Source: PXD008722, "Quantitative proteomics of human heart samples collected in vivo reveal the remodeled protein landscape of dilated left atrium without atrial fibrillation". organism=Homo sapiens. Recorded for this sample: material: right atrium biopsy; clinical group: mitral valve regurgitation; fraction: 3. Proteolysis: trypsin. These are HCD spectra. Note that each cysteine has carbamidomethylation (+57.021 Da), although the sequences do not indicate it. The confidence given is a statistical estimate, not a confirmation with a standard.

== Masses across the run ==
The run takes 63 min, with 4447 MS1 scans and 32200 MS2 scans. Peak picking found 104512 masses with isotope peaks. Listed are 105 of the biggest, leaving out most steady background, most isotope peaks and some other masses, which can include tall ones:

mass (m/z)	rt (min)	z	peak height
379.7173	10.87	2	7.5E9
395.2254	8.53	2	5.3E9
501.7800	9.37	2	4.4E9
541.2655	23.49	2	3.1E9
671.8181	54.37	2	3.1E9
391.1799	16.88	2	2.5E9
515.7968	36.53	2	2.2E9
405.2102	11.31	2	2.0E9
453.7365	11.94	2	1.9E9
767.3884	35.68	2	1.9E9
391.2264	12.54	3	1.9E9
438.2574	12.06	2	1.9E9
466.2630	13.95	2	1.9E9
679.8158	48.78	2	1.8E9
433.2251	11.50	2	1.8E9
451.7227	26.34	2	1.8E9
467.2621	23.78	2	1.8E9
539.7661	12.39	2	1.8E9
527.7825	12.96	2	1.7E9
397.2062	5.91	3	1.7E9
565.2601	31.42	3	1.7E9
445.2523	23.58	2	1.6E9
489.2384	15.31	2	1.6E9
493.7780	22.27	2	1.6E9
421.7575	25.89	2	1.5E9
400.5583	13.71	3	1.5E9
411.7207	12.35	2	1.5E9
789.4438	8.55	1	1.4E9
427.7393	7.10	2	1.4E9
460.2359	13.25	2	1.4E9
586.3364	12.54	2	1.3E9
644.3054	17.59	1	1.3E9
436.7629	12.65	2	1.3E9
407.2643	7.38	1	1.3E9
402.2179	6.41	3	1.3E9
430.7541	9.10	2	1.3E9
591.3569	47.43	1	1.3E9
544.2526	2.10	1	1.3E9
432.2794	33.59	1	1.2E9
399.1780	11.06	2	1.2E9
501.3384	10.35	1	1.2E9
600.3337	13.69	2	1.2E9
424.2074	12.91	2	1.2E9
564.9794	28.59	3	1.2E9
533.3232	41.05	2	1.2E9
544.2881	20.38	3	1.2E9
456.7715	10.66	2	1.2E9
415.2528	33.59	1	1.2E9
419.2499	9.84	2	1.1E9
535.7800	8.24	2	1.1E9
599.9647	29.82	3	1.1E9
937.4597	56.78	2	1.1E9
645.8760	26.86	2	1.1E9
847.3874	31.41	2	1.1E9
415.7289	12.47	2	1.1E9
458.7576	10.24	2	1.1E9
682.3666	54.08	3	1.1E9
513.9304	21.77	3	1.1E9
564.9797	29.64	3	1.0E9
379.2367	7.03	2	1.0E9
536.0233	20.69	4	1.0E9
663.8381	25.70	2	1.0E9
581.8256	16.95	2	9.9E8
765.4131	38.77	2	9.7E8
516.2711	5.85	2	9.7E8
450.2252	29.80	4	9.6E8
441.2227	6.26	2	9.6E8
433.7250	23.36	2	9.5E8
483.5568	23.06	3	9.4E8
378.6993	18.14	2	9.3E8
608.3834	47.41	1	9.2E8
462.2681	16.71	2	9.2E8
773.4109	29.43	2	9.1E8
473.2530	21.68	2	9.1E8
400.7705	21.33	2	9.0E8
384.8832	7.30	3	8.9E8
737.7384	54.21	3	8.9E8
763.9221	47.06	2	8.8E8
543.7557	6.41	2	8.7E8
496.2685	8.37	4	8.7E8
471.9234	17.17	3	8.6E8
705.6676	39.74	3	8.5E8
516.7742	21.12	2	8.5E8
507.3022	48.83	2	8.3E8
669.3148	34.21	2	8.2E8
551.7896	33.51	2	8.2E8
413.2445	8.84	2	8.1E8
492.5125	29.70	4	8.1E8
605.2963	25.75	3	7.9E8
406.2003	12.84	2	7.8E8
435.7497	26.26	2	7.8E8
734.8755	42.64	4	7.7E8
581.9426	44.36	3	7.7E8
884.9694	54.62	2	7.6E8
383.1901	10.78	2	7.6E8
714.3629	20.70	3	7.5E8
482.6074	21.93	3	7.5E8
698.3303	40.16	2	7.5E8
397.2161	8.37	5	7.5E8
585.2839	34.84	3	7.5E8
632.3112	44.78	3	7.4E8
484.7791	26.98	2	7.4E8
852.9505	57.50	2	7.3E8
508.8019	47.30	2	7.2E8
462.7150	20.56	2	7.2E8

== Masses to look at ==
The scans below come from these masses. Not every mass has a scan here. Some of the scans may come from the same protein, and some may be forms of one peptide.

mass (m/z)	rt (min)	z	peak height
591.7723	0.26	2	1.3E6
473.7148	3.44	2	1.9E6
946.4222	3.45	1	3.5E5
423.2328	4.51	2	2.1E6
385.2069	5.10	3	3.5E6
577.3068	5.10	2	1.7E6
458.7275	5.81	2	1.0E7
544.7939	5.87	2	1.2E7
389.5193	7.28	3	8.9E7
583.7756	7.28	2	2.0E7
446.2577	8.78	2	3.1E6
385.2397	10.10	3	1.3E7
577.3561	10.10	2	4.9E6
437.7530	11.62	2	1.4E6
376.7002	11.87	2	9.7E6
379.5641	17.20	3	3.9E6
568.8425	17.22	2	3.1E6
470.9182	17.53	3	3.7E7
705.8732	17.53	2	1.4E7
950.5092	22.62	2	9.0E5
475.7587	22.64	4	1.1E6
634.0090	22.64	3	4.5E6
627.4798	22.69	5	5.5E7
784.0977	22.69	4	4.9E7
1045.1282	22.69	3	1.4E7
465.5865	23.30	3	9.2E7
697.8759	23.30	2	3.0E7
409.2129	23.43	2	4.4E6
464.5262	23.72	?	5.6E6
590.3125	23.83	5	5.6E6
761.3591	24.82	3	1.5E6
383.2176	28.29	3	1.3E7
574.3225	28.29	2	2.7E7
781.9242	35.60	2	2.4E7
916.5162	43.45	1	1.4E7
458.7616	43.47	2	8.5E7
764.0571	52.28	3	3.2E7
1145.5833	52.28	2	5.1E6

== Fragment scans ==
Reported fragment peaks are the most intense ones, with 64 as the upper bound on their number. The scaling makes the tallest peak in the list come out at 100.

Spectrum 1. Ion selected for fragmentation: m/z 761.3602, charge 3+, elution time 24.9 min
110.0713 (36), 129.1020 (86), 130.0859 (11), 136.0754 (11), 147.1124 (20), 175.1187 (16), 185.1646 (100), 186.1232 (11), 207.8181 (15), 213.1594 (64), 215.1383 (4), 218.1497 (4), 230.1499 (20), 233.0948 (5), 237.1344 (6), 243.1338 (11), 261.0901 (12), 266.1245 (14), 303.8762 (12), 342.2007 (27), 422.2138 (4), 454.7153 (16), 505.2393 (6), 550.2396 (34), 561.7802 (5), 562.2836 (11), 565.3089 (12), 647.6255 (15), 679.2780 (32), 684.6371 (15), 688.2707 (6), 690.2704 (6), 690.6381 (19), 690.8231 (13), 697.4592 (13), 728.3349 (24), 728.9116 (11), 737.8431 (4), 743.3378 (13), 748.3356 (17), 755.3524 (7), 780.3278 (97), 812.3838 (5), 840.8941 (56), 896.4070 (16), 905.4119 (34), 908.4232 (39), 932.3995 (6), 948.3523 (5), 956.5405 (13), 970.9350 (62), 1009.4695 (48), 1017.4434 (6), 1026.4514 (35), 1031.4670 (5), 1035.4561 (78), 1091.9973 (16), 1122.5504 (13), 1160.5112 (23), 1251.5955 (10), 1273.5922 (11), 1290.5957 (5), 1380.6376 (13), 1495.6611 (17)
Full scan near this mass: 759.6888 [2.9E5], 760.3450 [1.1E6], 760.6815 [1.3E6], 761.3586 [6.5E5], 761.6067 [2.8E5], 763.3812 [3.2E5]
Possible identities:
- VLEMEGKDEEITKTESQCR (prob. 0.99)
Protein: Filamin-A-interacting protein 1 (FILIP1, Q7Z7B0)
Explained peaks: 175.12 y1; 185.16 a2; 186.12 int(GK); 213.16 b2; 215.14 int(IT); 230.15 int(TK); 233.09 int(EM-CO); 243.13 int(LE); 261.09 int(EM); 342.20 b3; 454.72 y7 2+; 505.24 y8 2+; 550.24 y4; 561.78 y9 2+; 647.63 y16 3+; 679.28 y5; 690.64 y17 3+; 690.82 y11 2+; 728.33 y18 3+; 748.34 y12 2+; 755.35 p-H2O 3+; 780.33 y6; 812.38 y13 2+; 840.89 y14 2+; 896.41 y15-H2O 2+; 905.41 y15 2+; 908.42 y7; 970.94 y16 2+; 1009.47 y8; 1026.45 y17-H2O 2+; 1031.47 b9; 1035.46 y17 2+; 1092.00 y18 2+; 1122.55 y9; 1160.51 b10; 1251.60 y10; 1273.59 b11; 1380.64 y11; 1495.66 y12

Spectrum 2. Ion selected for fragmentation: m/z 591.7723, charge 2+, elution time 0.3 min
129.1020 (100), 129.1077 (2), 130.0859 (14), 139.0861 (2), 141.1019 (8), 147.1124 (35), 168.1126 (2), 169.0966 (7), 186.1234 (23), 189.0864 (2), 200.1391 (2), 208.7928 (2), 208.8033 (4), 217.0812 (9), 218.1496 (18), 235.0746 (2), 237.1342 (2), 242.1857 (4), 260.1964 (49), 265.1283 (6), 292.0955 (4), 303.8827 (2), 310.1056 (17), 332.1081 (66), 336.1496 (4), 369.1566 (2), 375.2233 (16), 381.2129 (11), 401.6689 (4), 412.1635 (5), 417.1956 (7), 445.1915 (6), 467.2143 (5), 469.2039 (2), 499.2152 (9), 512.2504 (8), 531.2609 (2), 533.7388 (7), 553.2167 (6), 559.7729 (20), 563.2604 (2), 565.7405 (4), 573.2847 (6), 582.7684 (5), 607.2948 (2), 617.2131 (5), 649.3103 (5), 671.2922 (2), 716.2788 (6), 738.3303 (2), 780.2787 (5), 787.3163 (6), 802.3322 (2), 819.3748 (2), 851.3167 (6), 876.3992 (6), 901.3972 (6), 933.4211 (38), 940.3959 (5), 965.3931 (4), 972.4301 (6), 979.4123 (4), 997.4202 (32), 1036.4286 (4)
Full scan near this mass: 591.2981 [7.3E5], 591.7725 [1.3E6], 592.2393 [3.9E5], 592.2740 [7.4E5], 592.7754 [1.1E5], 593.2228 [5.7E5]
Possible identities:
- GKGGSM[+15.9949]HMYAK (prob. 0.99)
Protein: Pyruvate dehydrogenase E1 component subunit alpha, somatic form, mitochondrial (PDHA1, P08559)
Explained peaks: 129.10 y1-H2O; 130.09 y1-NH3; 147.11 y1; 168.11 b2-H2O; 169.10 b2-NH3; 186.12 b2; 200.14 y2-H2O; 218.15 y2; 292.10 int(GSM[+15.9949]); 336.15 b7 2+; 381.21 y3; 401.67 b8 2+; 467.21 y9-CH4SO 2+; 499.22 y9 2+; 512.25 y4; 531.26 y10-CH4SO 2+; 559.77 p-CH4SO 2+; 563.26 y10 2+; 582.77 p-H2O 2+; 607.29 b7-CH4SO; 649.31 y5; 671.29 b7; 738.33 b8-CH4SO; 802.33 b8; 819.37 y7-CH4SO; 876.40 y8-CH4SO; 901.40 b9-CH4SO; 933.42 y9-CH4SO; 940.40 y8; 965.39 b9; 972.43 b10-CH4SO; 979.41 y9-H2O; 997.42 y9; 1036.43 b10

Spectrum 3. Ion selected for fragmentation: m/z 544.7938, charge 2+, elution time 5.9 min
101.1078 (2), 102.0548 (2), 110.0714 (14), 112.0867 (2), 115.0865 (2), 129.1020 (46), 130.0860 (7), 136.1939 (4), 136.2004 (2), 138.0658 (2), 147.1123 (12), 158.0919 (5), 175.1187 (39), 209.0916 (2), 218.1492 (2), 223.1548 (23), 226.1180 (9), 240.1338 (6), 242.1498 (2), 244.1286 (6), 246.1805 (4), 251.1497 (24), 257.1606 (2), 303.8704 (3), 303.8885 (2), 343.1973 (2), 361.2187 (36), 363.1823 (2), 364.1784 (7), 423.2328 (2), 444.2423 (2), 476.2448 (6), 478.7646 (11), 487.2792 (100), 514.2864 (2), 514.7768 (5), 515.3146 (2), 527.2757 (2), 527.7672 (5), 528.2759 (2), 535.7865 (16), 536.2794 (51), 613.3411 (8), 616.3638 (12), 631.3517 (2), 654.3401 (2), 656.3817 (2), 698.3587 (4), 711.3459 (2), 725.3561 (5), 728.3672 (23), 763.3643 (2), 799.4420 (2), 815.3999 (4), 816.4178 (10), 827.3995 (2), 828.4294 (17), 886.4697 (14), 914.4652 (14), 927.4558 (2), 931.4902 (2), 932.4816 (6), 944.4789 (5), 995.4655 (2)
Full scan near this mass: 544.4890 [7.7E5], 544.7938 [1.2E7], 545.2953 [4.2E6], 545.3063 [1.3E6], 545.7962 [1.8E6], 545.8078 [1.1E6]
Possible identities:
- DKVNRDSVR (prob. 0.99)
Protein: Carnitine O-acetyltransferase (CRAT, P43155)
Explained peaks: 101.11 imm K; 112.09 imm R-NH3; 158.09 y1-NH3; 175.12 y1; 226.12 b2-H2O; 244.13 b2; 257.16 y2-NH3; 343.20 b3; 361.22 y3; 423.23 y7 2+; 476.24 y4; 478.76 y8-NH3 2+; 487.28 y8 2+; 535.79 p-H2O 2+; 536.28 p-NH3 2+; 613.34 b5; 711.35 b6-NH3; 728.37 b6; 815.40 b7; 828.43 y7-NH3; 886.47 a8; 914.47 b8

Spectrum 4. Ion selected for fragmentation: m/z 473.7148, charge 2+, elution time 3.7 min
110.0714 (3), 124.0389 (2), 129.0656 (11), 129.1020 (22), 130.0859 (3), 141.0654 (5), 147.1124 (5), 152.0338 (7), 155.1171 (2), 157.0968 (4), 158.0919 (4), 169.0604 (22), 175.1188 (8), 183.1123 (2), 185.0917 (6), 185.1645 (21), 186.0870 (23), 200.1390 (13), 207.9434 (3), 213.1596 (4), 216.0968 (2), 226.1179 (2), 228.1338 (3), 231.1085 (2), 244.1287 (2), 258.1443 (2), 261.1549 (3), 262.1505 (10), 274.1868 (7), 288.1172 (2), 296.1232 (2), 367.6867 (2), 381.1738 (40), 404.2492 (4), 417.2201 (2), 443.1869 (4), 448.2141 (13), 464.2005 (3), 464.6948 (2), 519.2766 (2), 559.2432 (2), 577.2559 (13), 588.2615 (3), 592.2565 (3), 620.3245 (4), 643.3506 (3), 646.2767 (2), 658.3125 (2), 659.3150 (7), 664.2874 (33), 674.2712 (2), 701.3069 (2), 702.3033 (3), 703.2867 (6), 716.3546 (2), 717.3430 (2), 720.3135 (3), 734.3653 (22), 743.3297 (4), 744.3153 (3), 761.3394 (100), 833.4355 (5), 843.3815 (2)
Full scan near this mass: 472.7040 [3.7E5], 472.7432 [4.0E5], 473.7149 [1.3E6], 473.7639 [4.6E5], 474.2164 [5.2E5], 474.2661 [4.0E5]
Possible identities:
- GQPSEGESR (prob. 0.99)
Protein: Glutamine amidotransferase-like class 1 domain-containing protein 3, mitochondrial (GATD3, P0DPI2)
Explained peaks: 157.10 int(PS-CO); 158.09 a2; 169.06 b2-NH3; 175.12 y1; 185.09 int(PS); 186.09 b2; 216.10 y4-NH3 2+; 226.12 int(QP); 262.15 y2; 381.17 y7 2+; 448.21 y4; 559.24 y5-H2O; 577.26 y5; 646.28 y6-H2O; 664.29 y6; 743.33 y7-H2O; 744.32 y7-NH3; 761.34 y7

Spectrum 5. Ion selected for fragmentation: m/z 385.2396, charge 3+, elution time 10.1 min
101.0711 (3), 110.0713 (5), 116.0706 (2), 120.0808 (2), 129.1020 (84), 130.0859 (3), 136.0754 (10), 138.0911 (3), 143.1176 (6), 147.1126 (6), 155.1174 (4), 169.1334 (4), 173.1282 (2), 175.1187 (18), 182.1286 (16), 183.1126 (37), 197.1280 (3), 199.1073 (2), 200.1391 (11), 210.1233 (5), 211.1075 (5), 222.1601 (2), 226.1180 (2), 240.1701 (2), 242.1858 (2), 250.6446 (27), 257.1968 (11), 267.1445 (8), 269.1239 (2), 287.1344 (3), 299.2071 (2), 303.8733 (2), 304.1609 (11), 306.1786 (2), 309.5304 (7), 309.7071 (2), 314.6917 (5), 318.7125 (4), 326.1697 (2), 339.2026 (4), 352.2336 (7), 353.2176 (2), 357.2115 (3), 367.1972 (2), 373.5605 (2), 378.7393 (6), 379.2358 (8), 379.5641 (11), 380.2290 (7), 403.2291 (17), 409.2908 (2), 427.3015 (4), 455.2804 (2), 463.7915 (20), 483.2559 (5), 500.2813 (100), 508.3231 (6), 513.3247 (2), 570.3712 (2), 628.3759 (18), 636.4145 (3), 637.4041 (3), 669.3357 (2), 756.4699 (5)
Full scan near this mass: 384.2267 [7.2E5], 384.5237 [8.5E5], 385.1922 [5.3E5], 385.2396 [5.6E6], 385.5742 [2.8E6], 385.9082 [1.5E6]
Possible identities:
- QVGLKKPVER (prob. 0.99)
Protein: Filamin-A-interacting protein 1 (FILIP1, Q7Z7B0)
Explained peaks: 101.07 a1; 169.13 int(PV-CO); 175.12 y1; 197.13 int(PV); 200.14 a2; 210.12 b2-H2O; 211.11 b2-NH3; 242.19 int(LK); 250.64 y4 2+; 257.20 int(KK); 267.14 b3-H2O; 287.13 y2-NH3; 299.21 int(GLK); 304.16 y2; 306.18 y5-NH3 2+; 309.53 y8 3+; 314.69 y5 2+; 318.71 b6-H2O 2+; 326.17 int(PVE); 378.74 y6 2+; 379.24 p-H2O 3+; 379.56 p-NH3 3+; 380.23 b4-H2O; 403.23 y3; 427.30 int(GLKK); 455.28 y8-NH3 2+; 463.79 y8 2+; 483.26 y4-NH3; 500.28 y4; 508.32 b5-H2O; 513.32 y9 2+; 628.38 y5; 636.41 b6-H2O; 637.40 b6-NH3; 756.47 y6

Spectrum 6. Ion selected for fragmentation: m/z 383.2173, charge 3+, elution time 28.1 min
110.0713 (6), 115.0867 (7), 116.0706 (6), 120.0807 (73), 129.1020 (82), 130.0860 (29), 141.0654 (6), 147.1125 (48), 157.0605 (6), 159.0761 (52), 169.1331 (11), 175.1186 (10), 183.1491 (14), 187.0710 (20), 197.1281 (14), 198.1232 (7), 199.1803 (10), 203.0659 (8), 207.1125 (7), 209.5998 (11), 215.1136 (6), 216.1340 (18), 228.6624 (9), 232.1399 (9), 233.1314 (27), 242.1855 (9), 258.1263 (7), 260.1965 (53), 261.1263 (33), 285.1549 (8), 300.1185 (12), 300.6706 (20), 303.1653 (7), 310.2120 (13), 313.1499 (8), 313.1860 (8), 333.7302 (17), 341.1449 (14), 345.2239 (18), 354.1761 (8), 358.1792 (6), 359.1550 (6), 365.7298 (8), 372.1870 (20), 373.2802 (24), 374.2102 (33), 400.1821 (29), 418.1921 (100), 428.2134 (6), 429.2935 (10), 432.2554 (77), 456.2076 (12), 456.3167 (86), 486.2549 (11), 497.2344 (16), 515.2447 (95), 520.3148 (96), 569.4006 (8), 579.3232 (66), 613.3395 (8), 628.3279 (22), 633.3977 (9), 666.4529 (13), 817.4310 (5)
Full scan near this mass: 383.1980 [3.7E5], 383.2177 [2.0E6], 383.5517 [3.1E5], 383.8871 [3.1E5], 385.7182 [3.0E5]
Possible identities:
- SKSDPIM[+15.9949]LLK (prob. 0.99)
Protein: Pyruvate dehydrogenase E1 component subunit alpha, somatic form, mitochondrial (PDHA1, P08559)
Explained peaks: 129.10 y1-H2O; 130.09 y1-NH3; 147.11 y1; 198.12 b2-H2O; 209.60 b4 2+; 216.13 b2; 242.19 y2-H2O; 258.13 b5 2+; 260.20 y2; 285.15 b3-H2O; 300.12 int(SDP); 303.17 b3; 333.73 y6-CH4SO 2+; 358.18 int(PIM[+15.9949]); 365.73 y6 2+; 373.28 y3; 374.21 int(IM[+15.9949]L); 400.18 b4-H2O; 418.19 b4; 428.21 int(KSDP); 456.32 y4-CH4SO; 497.23 b5-H2O; 515.24 b5; 520.31 y4; 569.40 y5-CH4SO; 628.33 b6; 633.40 y5; 666.45 y6-CH4SO

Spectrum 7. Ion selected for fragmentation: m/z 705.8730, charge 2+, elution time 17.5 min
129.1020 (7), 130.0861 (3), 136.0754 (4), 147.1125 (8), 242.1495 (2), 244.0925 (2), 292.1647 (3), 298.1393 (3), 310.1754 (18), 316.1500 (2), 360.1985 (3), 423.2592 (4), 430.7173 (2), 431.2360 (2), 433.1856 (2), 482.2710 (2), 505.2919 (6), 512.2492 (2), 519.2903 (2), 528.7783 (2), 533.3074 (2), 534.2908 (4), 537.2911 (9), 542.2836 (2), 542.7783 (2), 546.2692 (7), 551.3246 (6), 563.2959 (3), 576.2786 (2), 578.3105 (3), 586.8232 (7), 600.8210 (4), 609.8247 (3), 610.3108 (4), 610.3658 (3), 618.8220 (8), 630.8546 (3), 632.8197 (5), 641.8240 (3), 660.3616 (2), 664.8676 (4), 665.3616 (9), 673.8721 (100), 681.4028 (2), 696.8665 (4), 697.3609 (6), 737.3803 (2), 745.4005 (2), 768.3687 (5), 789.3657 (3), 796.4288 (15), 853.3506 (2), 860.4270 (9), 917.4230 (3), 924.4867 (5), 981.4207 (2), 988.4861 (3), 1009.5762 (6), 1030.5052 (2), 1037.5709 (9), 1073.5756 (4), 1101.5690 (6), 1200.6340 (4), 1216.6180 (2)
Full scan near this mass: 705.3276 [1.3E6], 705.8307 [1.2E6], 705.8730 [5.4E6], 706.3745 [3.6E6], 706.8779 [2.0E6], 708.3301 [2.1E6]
Possible identities:
- RM[+15.9949]ELKADQLYK (prob. 0.99)
Protein: Pyruvate dehydrogenase E1 component subunit alpha, somatic form, mitochondrial (PDHA1, P08559) (or a close relative)
Explained peaks: 129.10 y1-H2O; 130.09 y1-NH3; 136.08 imm Y; 147.11 y1; 292.16 y2-H2O; 310.18 y2; 423.26 y3; 430.72 b7 2+; 433.19 b3; 482.27 b4-CH4SO; 533.31 y4-H2O; 534.29 y4-NH3; 542.28 b9-H2O 2+; 542.78 b9-NH3 2+; 546.27 b4; 610.37 b5-CH4SO; 618.82 y10-H2O 2+; 632.82 b10 2+; 673.87 p-CH4SO 2+; 681.40 b6-CH4SO; 696.87 p-H2O 2+; 697.36 p-NH3 2+; 737.38 y6; 745.40 b6; 796.43 b7-CH4SO; 860.43 b7; 924.49 b8-CH4SO; 988.49 b8; 1037.57 b9-CH4SO; 1073.58 a9; 1101.57 b9; 1200.63 b10-CH4SO

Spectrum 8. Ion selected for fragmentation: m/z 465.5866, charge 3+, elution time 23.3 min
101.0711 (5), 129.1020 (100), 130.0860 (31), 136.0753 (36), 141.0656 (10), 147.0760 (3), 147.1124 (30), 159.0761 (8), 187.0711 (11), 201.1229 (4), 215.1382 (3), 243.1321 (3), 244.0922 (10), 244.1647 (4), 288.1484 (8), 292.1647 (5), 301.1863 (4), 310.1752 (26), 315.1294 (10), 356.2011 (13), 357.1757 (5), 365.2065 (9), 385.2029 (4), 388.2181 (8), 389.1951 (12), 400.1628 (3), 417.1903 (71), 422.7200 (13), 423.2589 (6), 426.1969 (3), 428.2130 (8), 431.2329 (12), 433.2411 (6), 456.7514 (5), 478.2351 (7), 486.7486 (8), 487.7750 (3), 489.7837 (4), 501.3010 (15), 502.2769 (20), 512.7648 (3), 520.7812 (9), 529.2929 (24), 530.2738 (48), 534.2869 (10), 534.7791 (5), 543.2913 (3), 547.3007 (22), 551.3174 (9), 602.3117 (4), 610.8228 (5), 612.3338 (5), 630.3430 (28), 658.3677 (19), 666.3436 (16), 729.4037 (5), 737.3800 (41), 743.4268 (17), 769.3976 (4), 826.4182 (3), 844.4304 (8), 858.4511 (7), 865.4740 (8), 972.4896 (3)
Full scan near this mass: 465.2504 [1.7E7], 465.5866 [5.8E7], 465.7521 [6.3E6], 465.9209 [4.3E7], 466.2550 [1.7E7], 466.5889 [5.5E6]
Against scan 7, this peptide measures about 15.99 Da lighter. The peaks in common include scan 7's y1, y2, y3 and y6. Moved by the same mass, divided by the ion's charge: scan 7's b3 to 417.19, b4 to 530.27, b6 to 729.40, b7 to 844.43, b7 2+ to 422.72.
Possible identities:
- RMELKADQLYK (prob. 0.99)
Protein: Pyruvate dehydrogenase E1 component subunit alpha, somatic form, mitochondrial (PDHA1, P08559) (or a close relative)
Explained peaks: 101.07 imm Q; 129.10 y1-H2O; 130.09 y1-NH3; 136.08 imm Y; 147.08 y2-NH3 2+; 147.11 y1; 215.14 int(EL-CO); 243.13 int(EL); 244.09 int(DQ); 288.15 b2; 292.16 y2-H2O; 310.18 y2; 315.13 int(ADQ); 356.20 b6-H2O 2+; 357.18 int(DQL); 365.21 b6 2+; 389.20 a3; 400.16 b3-NH3; 417.19 b3; 422.72 b7 2+; 423.26 y3; 428.21 int(ADQL); 433.24 y7 2+; 478.24 b8-NH3 2+; 486.75 b8 2+; 489.78 y8 2+; 502.28 a4; 530.27 b4; 534.29 y4-NH3; 534.78 b9-NH3 2+; 543.29 b9 2+; 551.32 y4; 610.82 y10-H2O 2+; 658.37 b5; 666.34 y5; 729.40 b6; 737.38 y6; 826.42 b7-H2O; 844.43 b7; 865.47 y7; 972.49 b8
Looks chimeric with: ADIEISGPK [z=2] - 187.07 b2; 244.16 y2; 301.19 y3; 388.22 y4; 501.30 y5; 630.34 y6; 743.43 y7; 858.45 y8

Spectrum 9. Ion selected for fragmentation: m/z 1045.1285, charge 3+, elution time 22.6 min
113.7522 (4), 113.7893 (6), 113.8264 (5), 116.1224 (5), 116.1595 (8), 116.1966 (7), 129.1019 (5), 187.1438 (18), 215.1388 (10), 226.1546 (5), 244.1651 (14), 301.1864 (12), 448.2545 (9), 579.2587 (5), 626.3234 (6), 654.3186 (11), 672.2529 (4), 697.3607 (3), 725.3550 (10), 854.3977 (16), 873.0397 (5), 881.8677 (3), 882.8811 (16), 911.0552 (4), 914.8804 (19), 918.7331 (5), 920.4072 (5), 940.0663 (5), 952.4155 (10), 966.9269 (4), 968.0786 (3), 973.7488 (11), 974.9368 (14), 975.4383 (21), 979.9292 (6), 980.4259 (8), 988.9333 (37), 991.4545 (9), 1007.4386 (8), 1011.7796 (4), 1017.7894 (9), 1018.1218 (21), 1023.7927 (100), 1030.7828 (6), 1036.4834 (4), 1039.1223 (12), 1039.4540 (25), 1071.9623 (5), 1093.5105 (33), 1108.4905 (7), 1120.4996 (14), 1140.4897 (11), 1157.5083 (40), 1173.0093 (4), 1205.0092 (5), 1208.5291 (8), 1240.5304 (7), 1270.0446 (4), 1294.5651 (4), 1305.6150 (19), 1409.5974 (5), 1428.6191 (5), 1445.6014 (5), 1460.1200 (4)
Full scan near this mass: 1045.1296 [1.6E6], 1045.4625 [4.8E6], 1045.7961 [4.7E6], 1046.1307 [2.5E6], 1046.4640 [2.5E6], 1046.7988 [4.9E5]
Possible identities:
- TLTSGGHAEHEGKPYCNHPCYAAM[+15.9949]FGPK (prob. 0.99)
Protein: Cysteine-rich protein 1 (CRIP1, P50238)
Explained peaks: 129.10 y1-H2O; 187.14 a2; 215.14 b2; 226.15 y2-H2O; 244.17 y2; 301.19 y3; 448.25 y4; 579.26 y10 2+; 626.32 a7; 654.32 b7; 672.25 int(PYCNH); 697.36 a8; 725.36 b8; 854.40 b9; 882.88 y15-CH4SO 2+; 914.88 y15 2+; 920.41 b17 2+; 940.07 y25 3+; 973.75 y26 3+; 975.44 y17-CH4SO 2+; 979.93 b18-H2O 2+; 980.43 b18-NH3 2+; 988.93 b18 2+; 991.45 b10; 1007.44 y17 2+; 1023.79 p-CH4SO 3+; 1039.12 p-H2O 3+; 1039.45 p-NH3 3+; 1071.96 y18 2+; 1093.51 y10-CH4SO; 1108.49 y19-CH4SO 2+; 1120.50 b11; 1140.49 y19 2+; 1157.51 y10; 1173.01 y20-CH4SO 2+; 1205.01 y20 2+; 1208.53 y21-CH4SO 2+; 1240.53 y21 2+; 1270.04 b23 2+; 1294.57 y11; 1305.62 b13; 1409.60 y25 2+; 1445.60 b26 2+; 1460.12 y26 2+

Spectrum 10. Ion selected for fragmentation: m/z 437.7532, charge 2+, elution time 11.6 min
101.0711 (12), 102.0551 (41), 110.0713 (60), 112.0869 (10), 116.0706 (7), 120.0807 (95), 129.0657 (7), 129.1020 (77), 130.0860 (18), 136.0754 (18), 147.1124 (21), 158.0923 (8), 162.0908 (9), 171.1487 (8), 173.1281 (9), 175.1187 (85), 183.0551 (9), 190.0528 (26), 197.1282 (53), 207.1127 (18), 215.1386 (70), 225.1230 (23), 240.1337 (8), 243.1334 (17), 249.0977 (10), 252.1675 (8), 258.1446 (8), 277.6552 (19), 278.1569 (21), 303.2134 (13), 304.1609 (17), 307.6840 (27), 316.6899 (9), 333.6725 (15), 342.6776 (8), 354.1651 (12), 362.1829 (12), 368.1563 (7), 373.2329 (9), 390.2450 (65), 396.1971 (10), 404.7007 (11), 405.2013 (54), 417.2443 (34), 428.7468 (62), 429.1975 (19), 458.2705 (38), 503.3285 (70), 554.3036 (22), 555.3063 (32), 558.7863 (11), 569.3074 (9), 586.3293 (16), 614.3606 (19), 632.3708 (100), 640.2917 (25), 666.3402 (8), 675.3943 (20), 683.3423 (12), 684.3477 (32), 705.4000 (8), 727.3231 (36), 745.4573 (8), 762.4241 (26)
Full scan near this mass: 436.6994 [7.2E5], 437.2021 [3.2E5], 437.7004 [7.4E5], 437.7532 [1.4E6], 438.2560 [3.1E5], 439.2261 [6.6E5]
Possible identities:
- ELELSKR (prob. 0.99)
Protein: Filamin-A-interacting protein 1 (FILIP1, Q7Z7B0)
Explained peaks: 102.06 a1; 112.09 imm R-NH3; 158.09 y1-NH3; 175.12 y1; 215.14 a2; 225.12 b2-H2O; 243.13 b2; 252.17 y4 2+; 303.21 y2; 307.68 y5-H2O 2+; 316.69 y5 2+; 354.17 b3-H2O; 373.23 y6 2+; 390.25 y3; 428.75 p-H2O 2+; 503.33 y4; 614.36 y5-H2O; 632.37 y5; 745.46 y6

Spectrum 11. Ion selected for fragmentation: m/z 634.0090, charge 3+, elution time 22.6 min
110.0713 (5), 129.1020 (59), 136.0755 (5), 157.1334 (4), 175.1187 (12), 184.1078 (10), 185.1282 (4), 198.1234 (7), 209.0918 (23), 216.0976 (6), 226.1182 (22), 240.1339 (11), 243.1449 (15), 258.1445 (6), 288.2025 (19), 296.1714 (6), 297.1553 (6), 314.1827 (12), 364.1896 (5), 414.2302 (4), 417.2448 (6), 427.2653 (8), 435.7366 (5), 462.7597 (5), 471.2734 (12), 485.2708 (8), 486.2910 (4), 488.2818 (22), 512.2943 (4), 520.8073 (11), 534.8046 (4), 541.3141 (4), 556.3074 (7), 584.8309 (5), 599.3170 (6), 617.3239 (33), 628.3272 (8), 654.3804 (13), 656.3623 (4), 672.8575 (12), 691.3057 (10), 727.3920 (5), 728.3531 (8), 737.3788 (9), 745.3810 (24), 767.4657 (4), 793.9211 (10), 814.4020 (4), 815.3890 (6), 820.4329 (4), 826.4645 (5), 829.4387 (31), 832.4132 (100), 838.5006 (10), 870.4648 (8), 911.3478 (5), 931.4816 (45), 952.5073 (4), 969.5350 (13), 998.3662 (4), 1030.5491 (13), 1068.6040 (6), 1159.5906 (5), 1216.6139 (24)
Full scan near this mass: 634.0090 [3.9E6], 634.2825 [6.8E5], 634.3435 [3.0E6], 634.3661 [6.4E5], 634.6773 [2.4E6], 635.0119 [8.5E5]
Possible identities:
- NKAIEKGEVVSQEAELR (prob. 0.99)
Protein: Filamin-A-interacting protein 1 (FILIP1, Q7Z7B0)
Explained peaks: 157.13 int(AI-CO); 175.12 y1; 185.13 int(AI); 216.10 int(SQ); 226.12 b2-NH3; 240.13 int(EK-H2O); 243.14 b2; 258.14 int(EK); 288.20 y2; 296.17 b3-H2O; 297.16 b3-NH3; 314.18 b3; 364.19 y6-H2O 2+; 417.24 y3; 427.27 b4; 435.74 b8 2+; 485.27 b9 2+; 488.28 y4; 534.80 b10 2+; 556.31 b5; 599.32 y5-H2O; 617.32 y5; 628.33 p-NH3 3+; 672.86 y12 2+; 728.35 y6-NH3; 737.38 y13 2+; 745.38 y6; 793.92 y14 2+; 814.40 y7-H2O; 815.39 y7-NH3; 820.43 y15-H2O 2+; 829.44 y15 2+; 832.41 y7; 870.46 b8; 931.48 y8; 952.51 b9-NH3; 969.54 b9; 1030.55 y9; 1068.60 b10; 1159.59 y10; 1216.61 y11

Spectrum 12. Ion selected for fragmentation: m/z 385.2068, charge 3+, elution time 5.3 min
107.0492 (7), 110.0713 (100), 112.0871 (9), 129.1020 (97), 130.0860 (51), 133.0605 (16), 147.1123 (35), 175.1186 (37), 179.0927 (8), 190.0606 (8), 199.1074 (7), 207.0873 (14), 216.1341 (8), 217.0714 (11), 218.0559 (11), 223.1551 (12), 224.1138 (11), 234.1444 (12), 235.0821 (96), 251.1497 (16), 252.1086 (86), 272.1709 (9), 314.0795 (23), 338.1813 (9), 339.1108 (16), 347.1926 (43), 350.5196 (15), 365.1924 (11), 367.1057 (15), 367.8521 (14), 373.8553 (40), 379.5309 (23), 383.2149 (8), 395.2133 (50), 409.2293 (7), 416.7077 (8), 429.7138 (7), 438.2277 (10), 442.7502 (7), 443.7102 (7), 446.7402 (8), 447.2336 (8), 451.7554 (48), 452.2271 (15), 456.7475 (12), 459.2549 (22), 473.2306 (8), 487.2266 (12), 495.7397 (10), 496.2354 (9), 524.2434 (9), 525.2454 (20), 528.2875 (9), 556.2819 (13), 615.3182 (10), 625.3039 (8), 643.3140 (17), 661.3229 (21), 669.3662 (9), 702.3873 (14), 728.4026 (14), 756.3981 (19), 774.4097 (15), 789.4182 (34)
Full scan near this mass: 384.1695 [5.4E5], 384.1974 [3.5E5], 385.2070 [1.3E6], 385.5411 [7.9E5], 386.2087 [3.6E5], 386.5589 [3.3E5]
Possible identities:
- NHLSSRPGASK (prob. 0.99)
Protein: Filamin-A-interacting protein 1 (FILIP1, Q7Z7B0)
Explained peaks: 110.07 imm H; 112.09 imm R-NH3; 129.10 y1-H2O; 130.09 y1-NH3; 147.11 y1; 216.13 y2-H2O; 223.16 int(HL-CO); 224.11 a2; 234.14 y2; 235.08 b2-NH3; 251.15 int(HL); 252.11 b2; 338.18 int(HLS); 347.19 y10 3+; 365.19 b3; 379.53 p-NH3 3+; 395.21 y8 2+; 416.71 b8-NH3 2+; 442.75 y9-H2O 2+; 451.76 y9 2+; 452.23 b4; 459.25 y5; 495.74 b10-NH3 2+; 702.39 y7; 789.42 y8

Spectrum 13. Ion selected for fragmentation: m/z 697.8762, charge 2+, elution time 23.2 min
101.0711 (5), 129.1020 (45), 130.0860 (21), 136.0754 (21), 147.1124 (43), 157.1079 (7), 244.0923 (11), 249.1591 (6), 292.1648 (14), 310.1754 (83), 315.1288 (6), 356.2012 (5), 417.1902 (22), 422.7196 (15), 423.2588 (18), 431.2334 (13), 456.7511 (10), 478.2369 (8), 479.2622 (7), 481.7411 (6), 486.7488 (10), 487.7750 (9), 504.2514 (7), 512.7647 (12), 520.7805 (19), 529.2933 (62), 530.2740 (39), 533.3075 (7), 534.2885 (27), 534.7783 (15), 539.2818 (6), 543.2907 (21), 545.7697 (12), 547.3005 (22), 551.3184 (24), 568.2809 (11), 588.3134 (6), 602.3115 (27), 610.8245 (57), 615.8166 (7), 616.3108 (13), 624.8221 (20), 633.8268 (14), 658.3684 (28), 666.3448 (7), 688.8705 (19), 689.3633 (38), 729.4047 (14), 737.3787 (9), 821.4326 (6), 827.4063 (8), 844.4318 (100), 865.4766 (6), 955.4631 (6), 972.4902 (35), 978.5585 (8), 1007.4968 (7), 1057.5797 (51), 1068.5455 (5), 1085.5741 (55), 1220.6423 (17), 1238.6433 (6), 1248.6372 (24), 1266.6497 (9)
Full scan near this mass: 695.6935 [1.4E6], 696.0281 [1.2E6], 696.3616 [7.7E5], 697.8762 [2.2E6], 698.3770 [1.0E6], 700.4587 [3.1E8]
Same neutral mass as scan 8, in a different charge state and at about the same time. Shared peaks include that scan's b9 2+, y1, y2, y3, y4, y5, y6 and y7.
Possible identities:
- RMELKADQLYK (prob. 0.99)
Protein: Pyruvate dehydrogenase E1 component subunit alpha, somatic form, mitochondrial (PDHA1, P08559) (or a close relative)
Explained peaks: 101.07 imm Q; 129.10 y1-H2O; 130.09 y1-NH3; 136.08 imm Y; 147.11 y1; 244.09 int(DQ); 292.16 y2-H2O; 310.18 y2; 315.13 int(ADQ); 356.20 b6-H2O 2+; 417.19 b3; 422.72 b7 2+; 423.26 y3; 478.24 b8-NH3 2+; 486.75 b8 2+; 530.27 b4; 533.31 y4-H2O; 534.29 y4-NH3; 534.78 b9-NH3 2+; 543.29 b9 2+; 551.32 y4; 610.82 y10-H2O 2+; 615.82 b10-H2O 2+; 616.31 b10-NH3 2+; 624.82 b10 2+; 658.37 b5; 666.34 y5; 688.87 p-H2O 2+; 689.36 p-NH3 2+; 729.40 b6; 737.38 y6; 827.41 b7-NH3; 844.43 b7; 865.48 y7; 955.46 b8-NH3; 972.49 b8; 978.56 y8; 1057.58 a9; 1068.55 b9-NH3; 1085.57 b9; 1220.64 a10; 1238.64 y10; 1248.64 b10

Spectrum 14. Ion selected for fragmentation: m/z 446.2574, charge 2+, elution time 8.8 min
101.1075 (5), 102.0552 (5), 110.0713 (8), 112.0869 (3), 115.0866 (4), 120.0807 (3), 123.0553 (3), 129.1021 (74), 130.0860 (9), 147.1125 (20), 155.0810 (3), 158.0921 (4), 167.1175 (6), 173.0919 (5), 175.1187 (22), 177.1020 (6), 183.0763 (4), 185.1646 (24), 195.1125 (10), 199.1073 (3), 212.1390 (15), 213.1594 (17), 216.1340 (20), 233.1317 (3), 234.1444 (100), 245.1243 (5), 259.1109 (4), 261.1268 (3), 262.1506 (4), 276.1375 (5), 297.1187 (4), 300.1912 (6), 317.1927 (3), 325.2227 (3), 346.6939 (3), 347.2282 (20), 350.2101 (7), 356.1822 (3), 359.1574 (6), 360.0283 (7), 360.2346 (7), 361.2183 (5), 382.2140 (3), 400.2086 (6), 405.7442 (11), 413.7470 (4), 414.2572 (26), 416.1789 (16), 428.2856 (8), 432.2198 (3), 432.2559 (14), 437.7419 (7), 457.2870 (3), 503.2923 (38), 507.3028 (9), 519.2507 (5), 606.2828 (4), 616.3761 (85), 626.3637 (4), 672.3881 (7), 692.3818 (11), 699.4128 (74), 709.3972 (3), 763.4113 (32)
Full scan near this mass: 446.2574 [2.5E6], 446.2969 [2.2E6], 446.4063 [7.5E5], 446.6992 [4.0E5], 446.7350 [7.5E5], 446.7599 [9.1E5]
Possible identities:
- KM[+15.9949]LAAVSR (prob. 0.99)
Protein: Pyruvate dehydrogenase E1 component subunit alpha, somatic form, mitochondrial (PDHA1, P08559)
Explained peaks: 101.11 a1; 112.09 imm R-NH3; 158.09 y1-NH3; 175.12 y1; 212.14 b2-CH4SO; 245.12 y2-NH3; 259.11 b2-NH3; 262.15 y2; 276.14 b2; 325.22 b3-CH4SO; 350.21 y7-CH4SO 2+; 361.22 y3; 382.21 y7 2+; 414.26 p-CH4SO 2+; 432.26 y4; 437.74 p-NH3 2+; 503.29 y5; 616.38 y6; 699.41 y7-CH4SO; 763.41 y7

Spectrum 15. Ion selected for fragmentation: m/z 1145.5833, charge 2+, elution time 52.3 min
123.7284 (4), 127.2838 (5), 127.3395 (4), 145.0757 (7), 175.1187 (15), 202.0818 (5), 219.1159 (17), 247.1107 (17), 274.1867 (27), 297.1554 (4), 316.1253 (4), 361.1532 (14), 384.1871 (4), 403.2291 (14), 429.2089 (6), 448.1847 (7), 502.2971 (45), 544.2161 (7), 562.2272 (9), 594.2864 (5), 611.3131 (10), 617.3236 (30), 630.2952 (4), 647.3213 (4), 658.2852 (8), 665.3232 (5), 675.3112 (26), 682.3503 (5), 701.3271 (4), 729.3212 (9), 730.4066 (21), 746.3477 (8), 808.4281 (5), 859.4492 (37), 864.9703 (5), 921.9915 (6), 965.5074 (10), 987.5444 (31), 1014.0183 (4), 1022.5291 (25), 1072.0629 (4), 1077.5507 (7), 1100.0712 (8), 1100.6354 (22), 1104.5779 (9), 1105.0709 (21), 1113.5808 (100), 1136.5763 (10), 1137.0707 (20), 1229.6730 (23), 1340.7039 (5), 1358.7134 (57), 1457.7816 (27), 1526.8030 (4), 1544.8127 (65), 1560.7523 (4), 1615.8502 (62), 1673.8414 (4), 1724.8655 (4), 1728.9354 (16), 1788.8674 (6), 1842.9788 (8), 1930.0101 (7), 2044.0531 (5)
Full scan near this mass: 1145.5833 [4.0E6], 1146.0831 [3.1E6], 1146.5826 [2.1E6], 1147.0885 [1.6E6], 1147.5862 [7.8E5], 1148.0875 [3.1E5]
Possible identities:
- M[+15.9949]VNSNLASVEELKEIDVEVR (prob. 0.99)
Protein: Pyruvate dehydrogenase E1 component subunit alpha, somatic form, mitochondrial (PDHA1, P08559)
Explained peaks: 175.12 y1; 202.08 int(NS); 219.12 a2; 247.11 b2; 274.19 y2; 297.16 b3-CH4SO; 316.13 int(NSN); 361.15 b3; 384.19 b4-CH4SO; 403.23 y3; 429.21 int(NSNL); 448.18 b4; 502.30 y4; 544.22 b5-H2O; 562.23 b5; 611.31 b6-CH4SO; 617.32 y5; 647.32 a6; 658.29 b6-NH3; 675.31 b6; 682.35 b7-CH4SO; 729.32 b7-NH3; 730.41 y6; 746.35 b7; 808.43 y14 2+; 859.45 y7; 864.97 y15 2+; 921.99 y16 2+; 965.51 y17 2+; 987.54 y8; 1014.02 y18-NH3 2+; 1022.53 y18 2+; 1072.06 y19 2+; 1100.64 y9; 1113.58 p-CH4SO 2+; 1136.58 p-H2O 2+; 1137.07 p-NH3 2+; 1229.67 y10; 1340.70 y11-H2O; 1358.71 y11; 1457.78 y12; 1526.80 y13-H2O; 1544.81 y13; 1560.75 b14; 1615.85 y14; 1673.84 b15; 1724.87 b16-CH4SO; 1728.94 y15; 1788.87 b16; 1842.98 y16; 1930.01 y17; 2044.05 y18

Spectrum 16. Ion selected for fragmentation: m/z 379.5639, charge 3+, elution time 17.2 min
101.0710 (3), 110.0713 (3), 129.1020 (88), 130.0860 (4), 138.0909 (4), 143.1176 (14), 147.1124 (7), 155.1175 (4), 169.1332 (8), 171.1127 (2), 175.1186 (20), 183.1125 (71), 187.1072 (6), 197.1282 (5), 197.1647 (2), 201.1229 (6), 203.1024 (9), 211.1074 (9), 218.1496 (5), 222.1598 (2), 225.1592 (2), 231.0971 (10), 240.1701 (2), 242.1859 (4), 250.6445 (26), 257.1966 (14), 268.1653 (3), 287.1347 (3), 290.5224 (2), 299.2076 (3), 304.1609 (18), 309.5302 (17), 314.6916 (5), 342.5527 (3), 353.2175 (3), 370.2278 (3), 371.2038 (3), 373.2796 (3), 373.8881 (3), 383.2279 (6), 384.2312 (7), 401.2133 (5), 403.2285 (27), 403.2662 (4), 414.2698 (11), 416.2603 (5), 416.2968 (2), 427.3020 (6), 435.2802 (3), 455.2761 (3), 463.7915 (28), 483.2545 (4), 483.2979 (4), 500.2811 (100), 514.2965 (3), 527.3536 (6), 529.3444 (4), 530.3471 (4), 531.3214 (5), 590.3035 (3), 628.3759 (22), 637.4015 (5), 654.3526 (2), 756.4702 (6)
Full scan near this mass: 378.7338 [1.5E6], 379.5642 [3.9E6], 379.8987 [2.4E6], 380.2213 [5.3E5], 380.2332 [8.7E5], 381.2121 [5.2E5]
Relative to scan 5, this peptide measures about 17.03 Da lighter. The peaks in common include scan 5's y3, y4, y4 2+, y5, y5 2+, y6, y8 2+ and y8 3+.
Possible identities:
- [-17.0265]-QVGLKKPVER (prob. 0.99)
Protein: Filamin-A-interacting protein 1 (FILIP1, Q7Z7B0)
Explained peaks: 101.07 imm Q; 143.12 int(GL-CO); 169.13 int(PV-CO); 171.11 int(GL); 175.12 y1; 183.11 a2; 197.13 int(PV); 211.11 b2; 242.19 int(LK); 250.64 y4 2+; 257.20 int(KK); 287.13 y2-NH3; 290.52 y7 3+; 299.21 int(GLK); 304.16 y2; 309.53 y8 3+; 314.69 y5 2+; 342.55 y9 3+; 370.23 y6-NH3 2+; 373.89 p-NH3 3+; 403.23 y3; 427.30 int(GLKK); 435.28 y7 2+; 455.28 y8-NH3 2+; 463.79 y8 2+; 483.25 y4-NH3; 500.28 y4; 628.38 y5; 637.40 b6; 756.47 y6

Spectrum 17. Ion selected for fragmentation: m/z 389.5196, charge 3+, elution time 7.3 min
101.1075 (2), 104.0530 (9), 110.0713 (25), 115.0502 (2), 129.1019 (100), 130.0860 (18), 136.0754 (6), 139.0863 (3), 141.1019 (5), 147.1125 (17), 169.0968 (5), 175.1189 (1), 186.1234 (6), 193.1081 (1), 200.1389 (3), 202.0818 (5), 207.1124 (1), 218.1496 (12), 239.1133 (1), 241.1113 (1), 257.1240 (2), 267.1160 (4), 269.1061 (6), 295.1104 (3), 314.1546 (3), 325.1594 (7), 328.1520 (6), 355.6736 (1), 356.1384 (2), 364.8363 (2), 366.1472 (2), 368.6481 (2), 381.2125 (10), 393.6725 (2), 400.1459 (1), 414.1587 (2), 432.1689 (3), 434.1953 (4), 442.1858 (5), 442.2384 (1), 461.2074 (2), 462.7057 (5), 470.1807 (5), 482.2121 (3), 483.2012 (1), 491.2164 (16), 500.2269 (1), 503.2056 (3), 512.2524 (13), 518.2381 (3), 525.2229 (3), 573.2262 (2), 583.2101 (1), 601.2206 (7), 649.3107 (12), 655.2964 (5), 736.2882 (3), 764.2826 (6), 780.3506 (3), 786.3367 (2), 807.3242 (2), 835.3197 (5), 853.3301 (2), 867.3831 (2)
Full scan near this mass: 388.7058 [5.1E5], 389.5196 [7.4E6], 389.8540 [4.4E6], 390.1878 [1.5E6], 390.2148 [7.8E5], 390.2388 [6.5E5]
Relative to scan 2, the neutral mass is about 15.99 Da lighter. Shared peaks include scan 2's b2, y1, y2, y3, y4 and y5. Moved by the same mass, divided by the ion's charge: scan 2's b7 to 655.30, b7 2+ to 328.15, b8 to 786.34, b8 2+ to 393.67, y9 2+ to 491.22.
Possible identities:
- GKGGSMHMYAK (prob. 0.99)
Protein: Pyruvate dehydrogenase E1 component subunit alpha, somatic form, mitochondrial (PDHA1, P08559)
Explained peaks: 101.11 imm K; 104.05 imm M; 110.07 imm H; 115.05 int(GG); 129.10 y1-H2O; 130.09 y1-NH3; 136.08 imm Y; 147.11 y1; 169.10 b2-NH3; 186.12 b2; 200.14 y2-H2O; 202.08 int(GGS); 218.15 y2; 241.11 int(MH-CO); 267.12 int(MY-CO); 269.11 int(MH); 295.11 int(MY); 325.16 y5 2+; 328.15 b7 2+; 356.14 int(SMH); 366.15 int(MYA); 381.21 y3; 393.67 b8 2+; 400.15 int(MHM); 432.17 int(HMY); 434.20 y7 2+; 462.71 y8 2+; 482.21 y9-H2O 2+; 491.22 y9 2+; 500.23 b6-H2O; 503.21 int(HMYA); 512.25 y4; 518.24 b6; 649.31 y5; 655.30 b7; 780.35 y6; 786.34 b8; 867.38 y7

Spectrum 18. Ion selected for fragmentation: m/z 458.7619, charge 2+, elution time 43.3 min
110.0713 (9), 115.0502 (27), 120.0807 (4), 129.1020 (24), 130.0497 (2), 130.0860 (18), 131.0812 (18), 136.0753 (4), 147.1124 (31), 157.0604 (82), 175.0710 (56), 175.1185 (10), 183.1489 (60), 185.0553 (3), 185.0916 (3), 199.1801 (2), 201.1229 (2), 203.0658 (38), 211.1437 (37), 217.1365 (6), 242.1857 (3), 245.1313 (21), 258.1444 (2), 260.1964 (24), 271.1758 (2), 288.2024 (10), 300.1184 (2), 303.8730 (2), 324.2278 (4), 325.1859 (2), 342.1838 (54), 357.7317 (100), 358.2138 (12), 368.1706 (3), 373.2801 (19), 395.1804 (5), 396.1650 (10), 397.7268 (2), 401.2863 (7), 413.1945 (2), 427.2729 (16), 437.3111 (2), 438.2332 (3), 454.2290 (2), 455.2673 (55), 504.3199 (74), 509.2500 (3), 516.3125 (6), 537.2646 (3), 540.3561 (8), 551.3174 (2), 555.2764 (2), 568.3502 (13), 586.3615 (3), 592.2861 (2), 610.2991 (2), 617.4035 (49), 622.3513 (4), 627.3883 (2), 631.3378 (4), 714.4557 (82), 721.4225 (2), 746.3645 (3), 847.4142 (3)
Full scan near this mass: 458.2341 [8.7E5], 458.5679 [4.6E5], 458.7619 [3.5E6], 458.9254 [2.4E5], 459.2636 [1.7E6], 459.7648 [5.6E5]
Compared with scan 6, this peptide measures about 231.12 Da lighter. The peaks in common include scan 6's y1, y2 and y3.
Possible identities:
- SDPIMLLK (prob. 0.99)
Protein: Pyruvate dehydrogenase E1 component subunit alpha, somatic form, mitochondrial (PDHA1, P08559)
Explained peaks: 129.10 y1-H2O; 130.09 y1-NH3; 147.11 y1; 175.07 a2; 183.15 int(PI-CO); 185.06 b2-H2O; 203.07 b2; 211.14 int(PI); 217.14 int(IM-CO); 242.19 y2-H2O; 245.13 int(IM); 260.20 y2; 300.12 b3; 342.18 int(PIM); 357.73 y6 2+; 358.21 int(IML); 373.28 y3; 455.27 int(PIML); 504.32 y4; 568.35 int(PIMLL); 617.40 y5; 714.46 y6
Looks chimeric with: QFHLTDDDLLR [z=3] - 175.12 y1; 288.20 y2; 401.29 y3; 413.19 b3; 516.31 y4; 631.34 y5; 746.36 y6; 847.41 y7

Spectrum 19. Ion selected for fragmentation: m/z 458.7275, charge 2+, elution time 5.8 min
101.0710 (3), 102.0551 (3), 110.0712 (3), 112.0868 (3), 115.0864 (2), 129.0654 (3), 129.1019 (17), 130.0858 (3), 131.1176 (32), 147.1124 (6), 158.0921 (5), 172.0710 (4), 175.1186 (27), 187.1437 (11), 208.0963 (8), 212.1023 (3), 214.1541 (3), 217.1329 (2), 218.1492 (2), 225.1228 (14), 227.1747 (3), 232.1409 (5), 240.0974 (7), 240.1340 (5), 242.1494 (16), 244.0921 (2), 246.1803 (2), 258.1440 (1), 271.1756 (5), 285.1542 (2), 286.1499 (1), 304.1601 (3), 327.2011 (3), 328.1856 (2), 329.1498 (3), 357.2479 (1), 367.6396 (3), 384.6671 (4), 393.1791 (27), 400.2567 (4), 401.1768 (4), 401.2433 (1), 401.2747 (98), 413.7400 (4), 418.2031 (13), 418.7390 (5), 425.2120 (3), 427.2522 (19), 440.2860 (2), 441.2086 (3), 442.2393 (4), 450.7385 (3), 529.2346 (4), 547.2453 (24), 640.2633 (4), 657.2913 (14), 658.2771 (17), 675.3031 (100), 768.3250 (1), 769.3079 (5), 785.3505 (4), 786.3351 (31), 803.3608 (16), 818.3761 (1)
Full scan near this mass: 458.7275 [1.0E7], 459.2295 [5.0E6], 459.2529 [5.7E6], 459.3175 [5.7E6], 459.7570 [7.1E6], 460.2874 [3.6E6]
Possible identities:
- LQQENER (prob. 0.99)
Protein: cAMP-dependent protein kinase type II-beta regulatory subunit (PRKAR2B, P31323)
Explained peaks: 101.07 imm Q; 102.06 imm E; 112.09 imm R-NH3; 158.09 y1-NH3; 175.12 y1; 214.15 a2; 225.12 b2-NH3; 242.15 b2; 244.09 int(EN); 286.15 y2-H2O; 304.16 y2; 329.15 y5-H2O 2+; 393.18 y6-H2O 2+; 401.18 y3-NH3; 418.20 y3; 529.23 y4-H2O; 547.25 y4; 657.29 y5-H2O; 658.28 y5-NH3; 675.30 y5; 785.35 y6-H2O; 786.34 y6-NH3; 803.36 y6

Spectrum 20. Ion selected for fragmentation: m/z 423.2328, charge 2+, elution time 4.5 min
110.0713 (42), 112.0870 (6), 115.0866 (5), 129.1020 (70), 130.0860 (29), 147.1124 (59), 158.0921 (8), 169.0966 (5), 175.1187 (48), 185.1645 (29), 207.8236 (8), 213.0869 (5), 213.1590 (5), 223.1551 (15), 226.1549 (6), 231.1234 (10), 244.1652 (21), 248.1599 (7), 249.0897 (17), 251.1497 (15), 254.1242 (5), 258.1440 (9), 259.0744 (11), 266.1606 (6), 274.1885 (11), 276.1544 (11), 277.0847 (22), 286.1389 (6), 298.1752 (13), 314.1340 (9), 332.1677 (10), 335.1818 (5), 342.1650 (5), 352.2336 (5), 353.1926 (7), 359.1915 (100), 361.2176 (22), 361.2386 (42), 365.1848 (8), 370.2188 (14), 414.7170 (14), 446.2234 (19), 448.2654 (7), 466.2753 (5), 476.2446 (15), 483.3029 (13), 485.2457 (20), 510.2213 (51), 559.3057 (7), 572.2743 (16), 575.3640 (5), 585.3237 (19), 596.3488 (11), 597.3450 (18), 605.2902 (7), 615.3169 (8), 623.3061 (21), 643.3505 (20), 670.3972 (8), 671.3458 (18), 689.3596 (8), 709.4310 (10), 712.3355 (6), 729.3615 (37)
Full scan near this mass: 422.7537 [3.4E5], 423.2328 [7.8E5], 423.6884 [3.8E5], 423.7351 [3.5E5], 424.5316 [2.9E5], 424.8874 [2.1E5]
Compared with scan 3, the neutral mass is about 243.12 Da lighter. Shared peaks include scan 3's y1, y3 and y4. Moved by the same mass: scan 3's b5 to 370.22 (b3 here), b6 to 485.25 (b4 here), b7 to 572.27 (b5 here), b8 to 671.35 (b6 here).
Possible identities:
- VNRDSVR (prob. 0.95)
Protein: Carnitine O-acetyltransferase (CRAT, P43155)
Explained peaks: 112.09 imm R-NH3; 158.09 y1-NH3; 175.12 y1; 274.19 y2; 353.19 b3-NH3; 361.22 y3; 365.18 y6-NH3 2+; 370.22 b3; 414.72 p-NH3 2+; 476.24 y4; 485.25 b4; 572.27 b5; 615.32 y5-NH3; 643.35 a6; 671.35 b6; 729.36 y6-NH3

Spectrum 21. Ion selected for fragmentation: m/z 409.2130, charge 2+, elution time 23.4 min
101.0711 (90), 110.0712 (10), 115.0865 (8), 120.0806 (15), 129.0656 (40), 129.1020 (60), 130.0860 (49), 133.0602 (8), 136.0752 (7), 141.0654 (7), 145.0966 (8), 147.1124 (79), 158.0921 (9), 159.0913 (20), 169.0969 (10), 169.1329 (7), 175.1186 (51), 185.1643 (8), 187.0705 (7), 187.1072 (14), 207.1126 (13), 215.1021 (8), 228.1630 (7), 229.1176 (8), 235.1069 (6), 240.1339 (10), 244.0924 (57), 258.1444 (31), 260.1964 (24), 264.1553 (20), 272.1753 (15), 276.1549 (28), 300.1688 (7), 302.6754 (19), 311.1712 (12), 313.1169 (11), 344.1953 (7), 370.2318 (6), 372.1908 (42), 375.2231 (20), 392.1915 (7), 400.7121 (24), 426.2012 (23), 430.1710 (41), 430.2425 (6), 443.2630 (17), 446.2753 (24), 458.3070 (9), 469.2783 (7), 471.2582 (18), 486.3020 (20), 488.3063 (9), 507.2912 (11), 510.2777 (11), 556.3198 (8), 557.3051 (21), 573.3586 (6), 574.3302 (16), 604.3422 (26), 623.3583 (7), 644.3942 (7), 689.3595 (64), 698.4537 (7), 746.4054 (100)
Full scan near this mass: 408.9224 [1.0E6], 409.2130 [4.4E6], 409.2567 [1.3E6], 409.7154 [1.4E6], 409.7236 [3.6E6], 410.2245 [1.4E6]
Possible identities:
- GAN[+0.9840]QWIK (prob. 0.99)
Protein: Pyruvate dehydrogenase E1 component subunit alpha, somatic form, mitochondrial (PDHA1, P08559)
Explained peaks: 101.07 a2; 129.07 b2; 129.10 y1-H2O; 130.09 y1-NH3; 147.11 y1; 159.09 imm W; 244.09 b3; 260.20 y2; 372.19 y6-NH3 2+; 430.17 int(N[+0.9840]QW); 446.28 y3; 556.32 y4-H2O; 557.31 y4-NH3; 574.33 y4; 689.36 y5

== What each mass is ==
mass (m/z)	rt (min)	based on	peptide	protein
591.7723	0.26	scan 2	GKGGSM[+15.9949]HMYAK	PDHA1
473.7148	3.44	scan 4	GQPSEGESR	GATD3
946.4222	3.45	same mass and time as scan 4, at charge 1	GQPSEGESR	GATD3
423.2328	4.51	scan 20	VNRDSVR	CRAT
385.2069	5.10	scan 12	NHLSSRPGASK	FILIP1
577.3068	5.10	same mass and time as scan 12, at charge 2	NHLSSRPGASK	FILIP1
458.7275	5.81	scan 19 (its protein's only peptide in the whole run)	LQQENER	PRKAR2B (rests on one peptide)
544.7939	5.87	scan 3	DKVNRDSVR	CRAT
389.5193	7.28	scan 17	GKGGSMHMYAK	PDHA1
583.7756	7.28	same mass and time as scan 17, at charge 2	GKGGSMHMYAK	PDHA1
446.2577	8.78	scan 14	KM[+15.9949]LAAVSR	PDHA1
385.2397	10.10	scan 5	QVGLKKPVER	FILIP1
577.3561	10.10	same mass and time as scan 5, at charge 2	QVGLKKPVER	FILIP1
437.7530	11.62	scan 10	ELELSKR	FILIP1
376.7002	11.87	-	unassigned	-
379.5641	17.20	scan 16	[-17.0265]-QVGLKKPVER	FILIP1
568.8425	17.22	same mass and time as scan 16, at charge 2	[-17.0265]-QVGLKKPVER	FILIP1
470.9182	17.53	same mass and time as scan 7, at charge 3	RM[+15.9949]ELKADQLYK	PDHA1 (or a close relative)
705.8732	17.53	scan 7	RM[+15.9949]ELKADQLYK	PDHA1 (or a close relative)
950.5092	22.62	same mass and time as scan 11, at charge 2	NKAIEKGEVVSQEAELR	FILIP1
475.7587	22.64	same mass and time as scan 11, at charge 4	NKAIEKGEVVSQEAELR	FILIP1
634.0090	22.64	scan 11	NKAIEKGEVVSQEAELR	FILIP1
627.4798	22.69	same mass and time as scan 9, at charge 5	TLTSGGHAEHEGKPYCNHPCYAAM[+15.9949]FGPK	CRIP1
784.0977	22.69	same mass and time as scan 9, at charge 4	TLTSGGHAEHEGKPYCNHPCYAAM[+15.9949]FGPK	CRIP1
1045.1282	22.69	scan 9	TLTSGGHAEHEGKPYCNHPCYAAM[+15.9949]FGPK	CRIP1
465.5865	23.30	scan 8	RMELKADQLYK	PDHA1 (or a close relative)
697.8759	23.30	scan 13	RMELKADQLYK	PDHA1 (or a close relative)
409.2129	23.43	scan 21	GAN[+0.9840]QWIK	PDHA1
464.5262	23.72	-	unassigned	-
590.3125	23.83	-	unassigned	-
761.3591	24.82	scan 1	VLEMEGKDEEITKTESQCR	FILIP1
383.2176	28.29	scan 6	SKSDPIM[+15.9949]LLK	PDHA1
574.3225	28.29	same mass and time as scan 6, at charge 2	SKSDPIM[+15.9949]LLK	PDHA1
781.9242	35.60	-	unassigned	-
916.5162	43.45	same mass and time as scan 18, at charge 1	SDPIMLLK	PDHA1
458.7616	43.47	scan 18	SDPIMLLK	PDHA1
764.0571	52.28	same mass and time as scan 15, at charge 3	M[+15.9949]VNSNLASVEELKEIDVEVR	PDHA1
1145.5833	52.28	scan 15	M[+15.9949]VNSNLASVEELKEIDVEVR	PDHA1

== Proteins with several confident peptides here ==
- Scans 1, 5, 10, 11, 12 and 16: 5 peptides of Filamin-A-interacting protein 1 (FILIP1, Q7Z7B0). These scans cover residues 387-405, 691-707, 775-781, 840-849 and 1114-1124 of its 1213 residues.
- Scans 2, 6, 7, 8, 13, 14, 15, 17, 18 and 21: 7 peptides of Pyruvate dehydrogenase E1 component subunit alpha, somatic form, mitochondrial (PDHA1, P08559). These scans cover residues 3-10, 73-83, 148-158, 312-321, 324-343 and 379-385 of its 390 residues. 1 of the peptides could also come from a close relative.
- Scans 3 and 20: 2 peptides of Carnitine O-acetyltransferase (CRAT, P43155). These scans cover residues 269-277 of its 626 residues.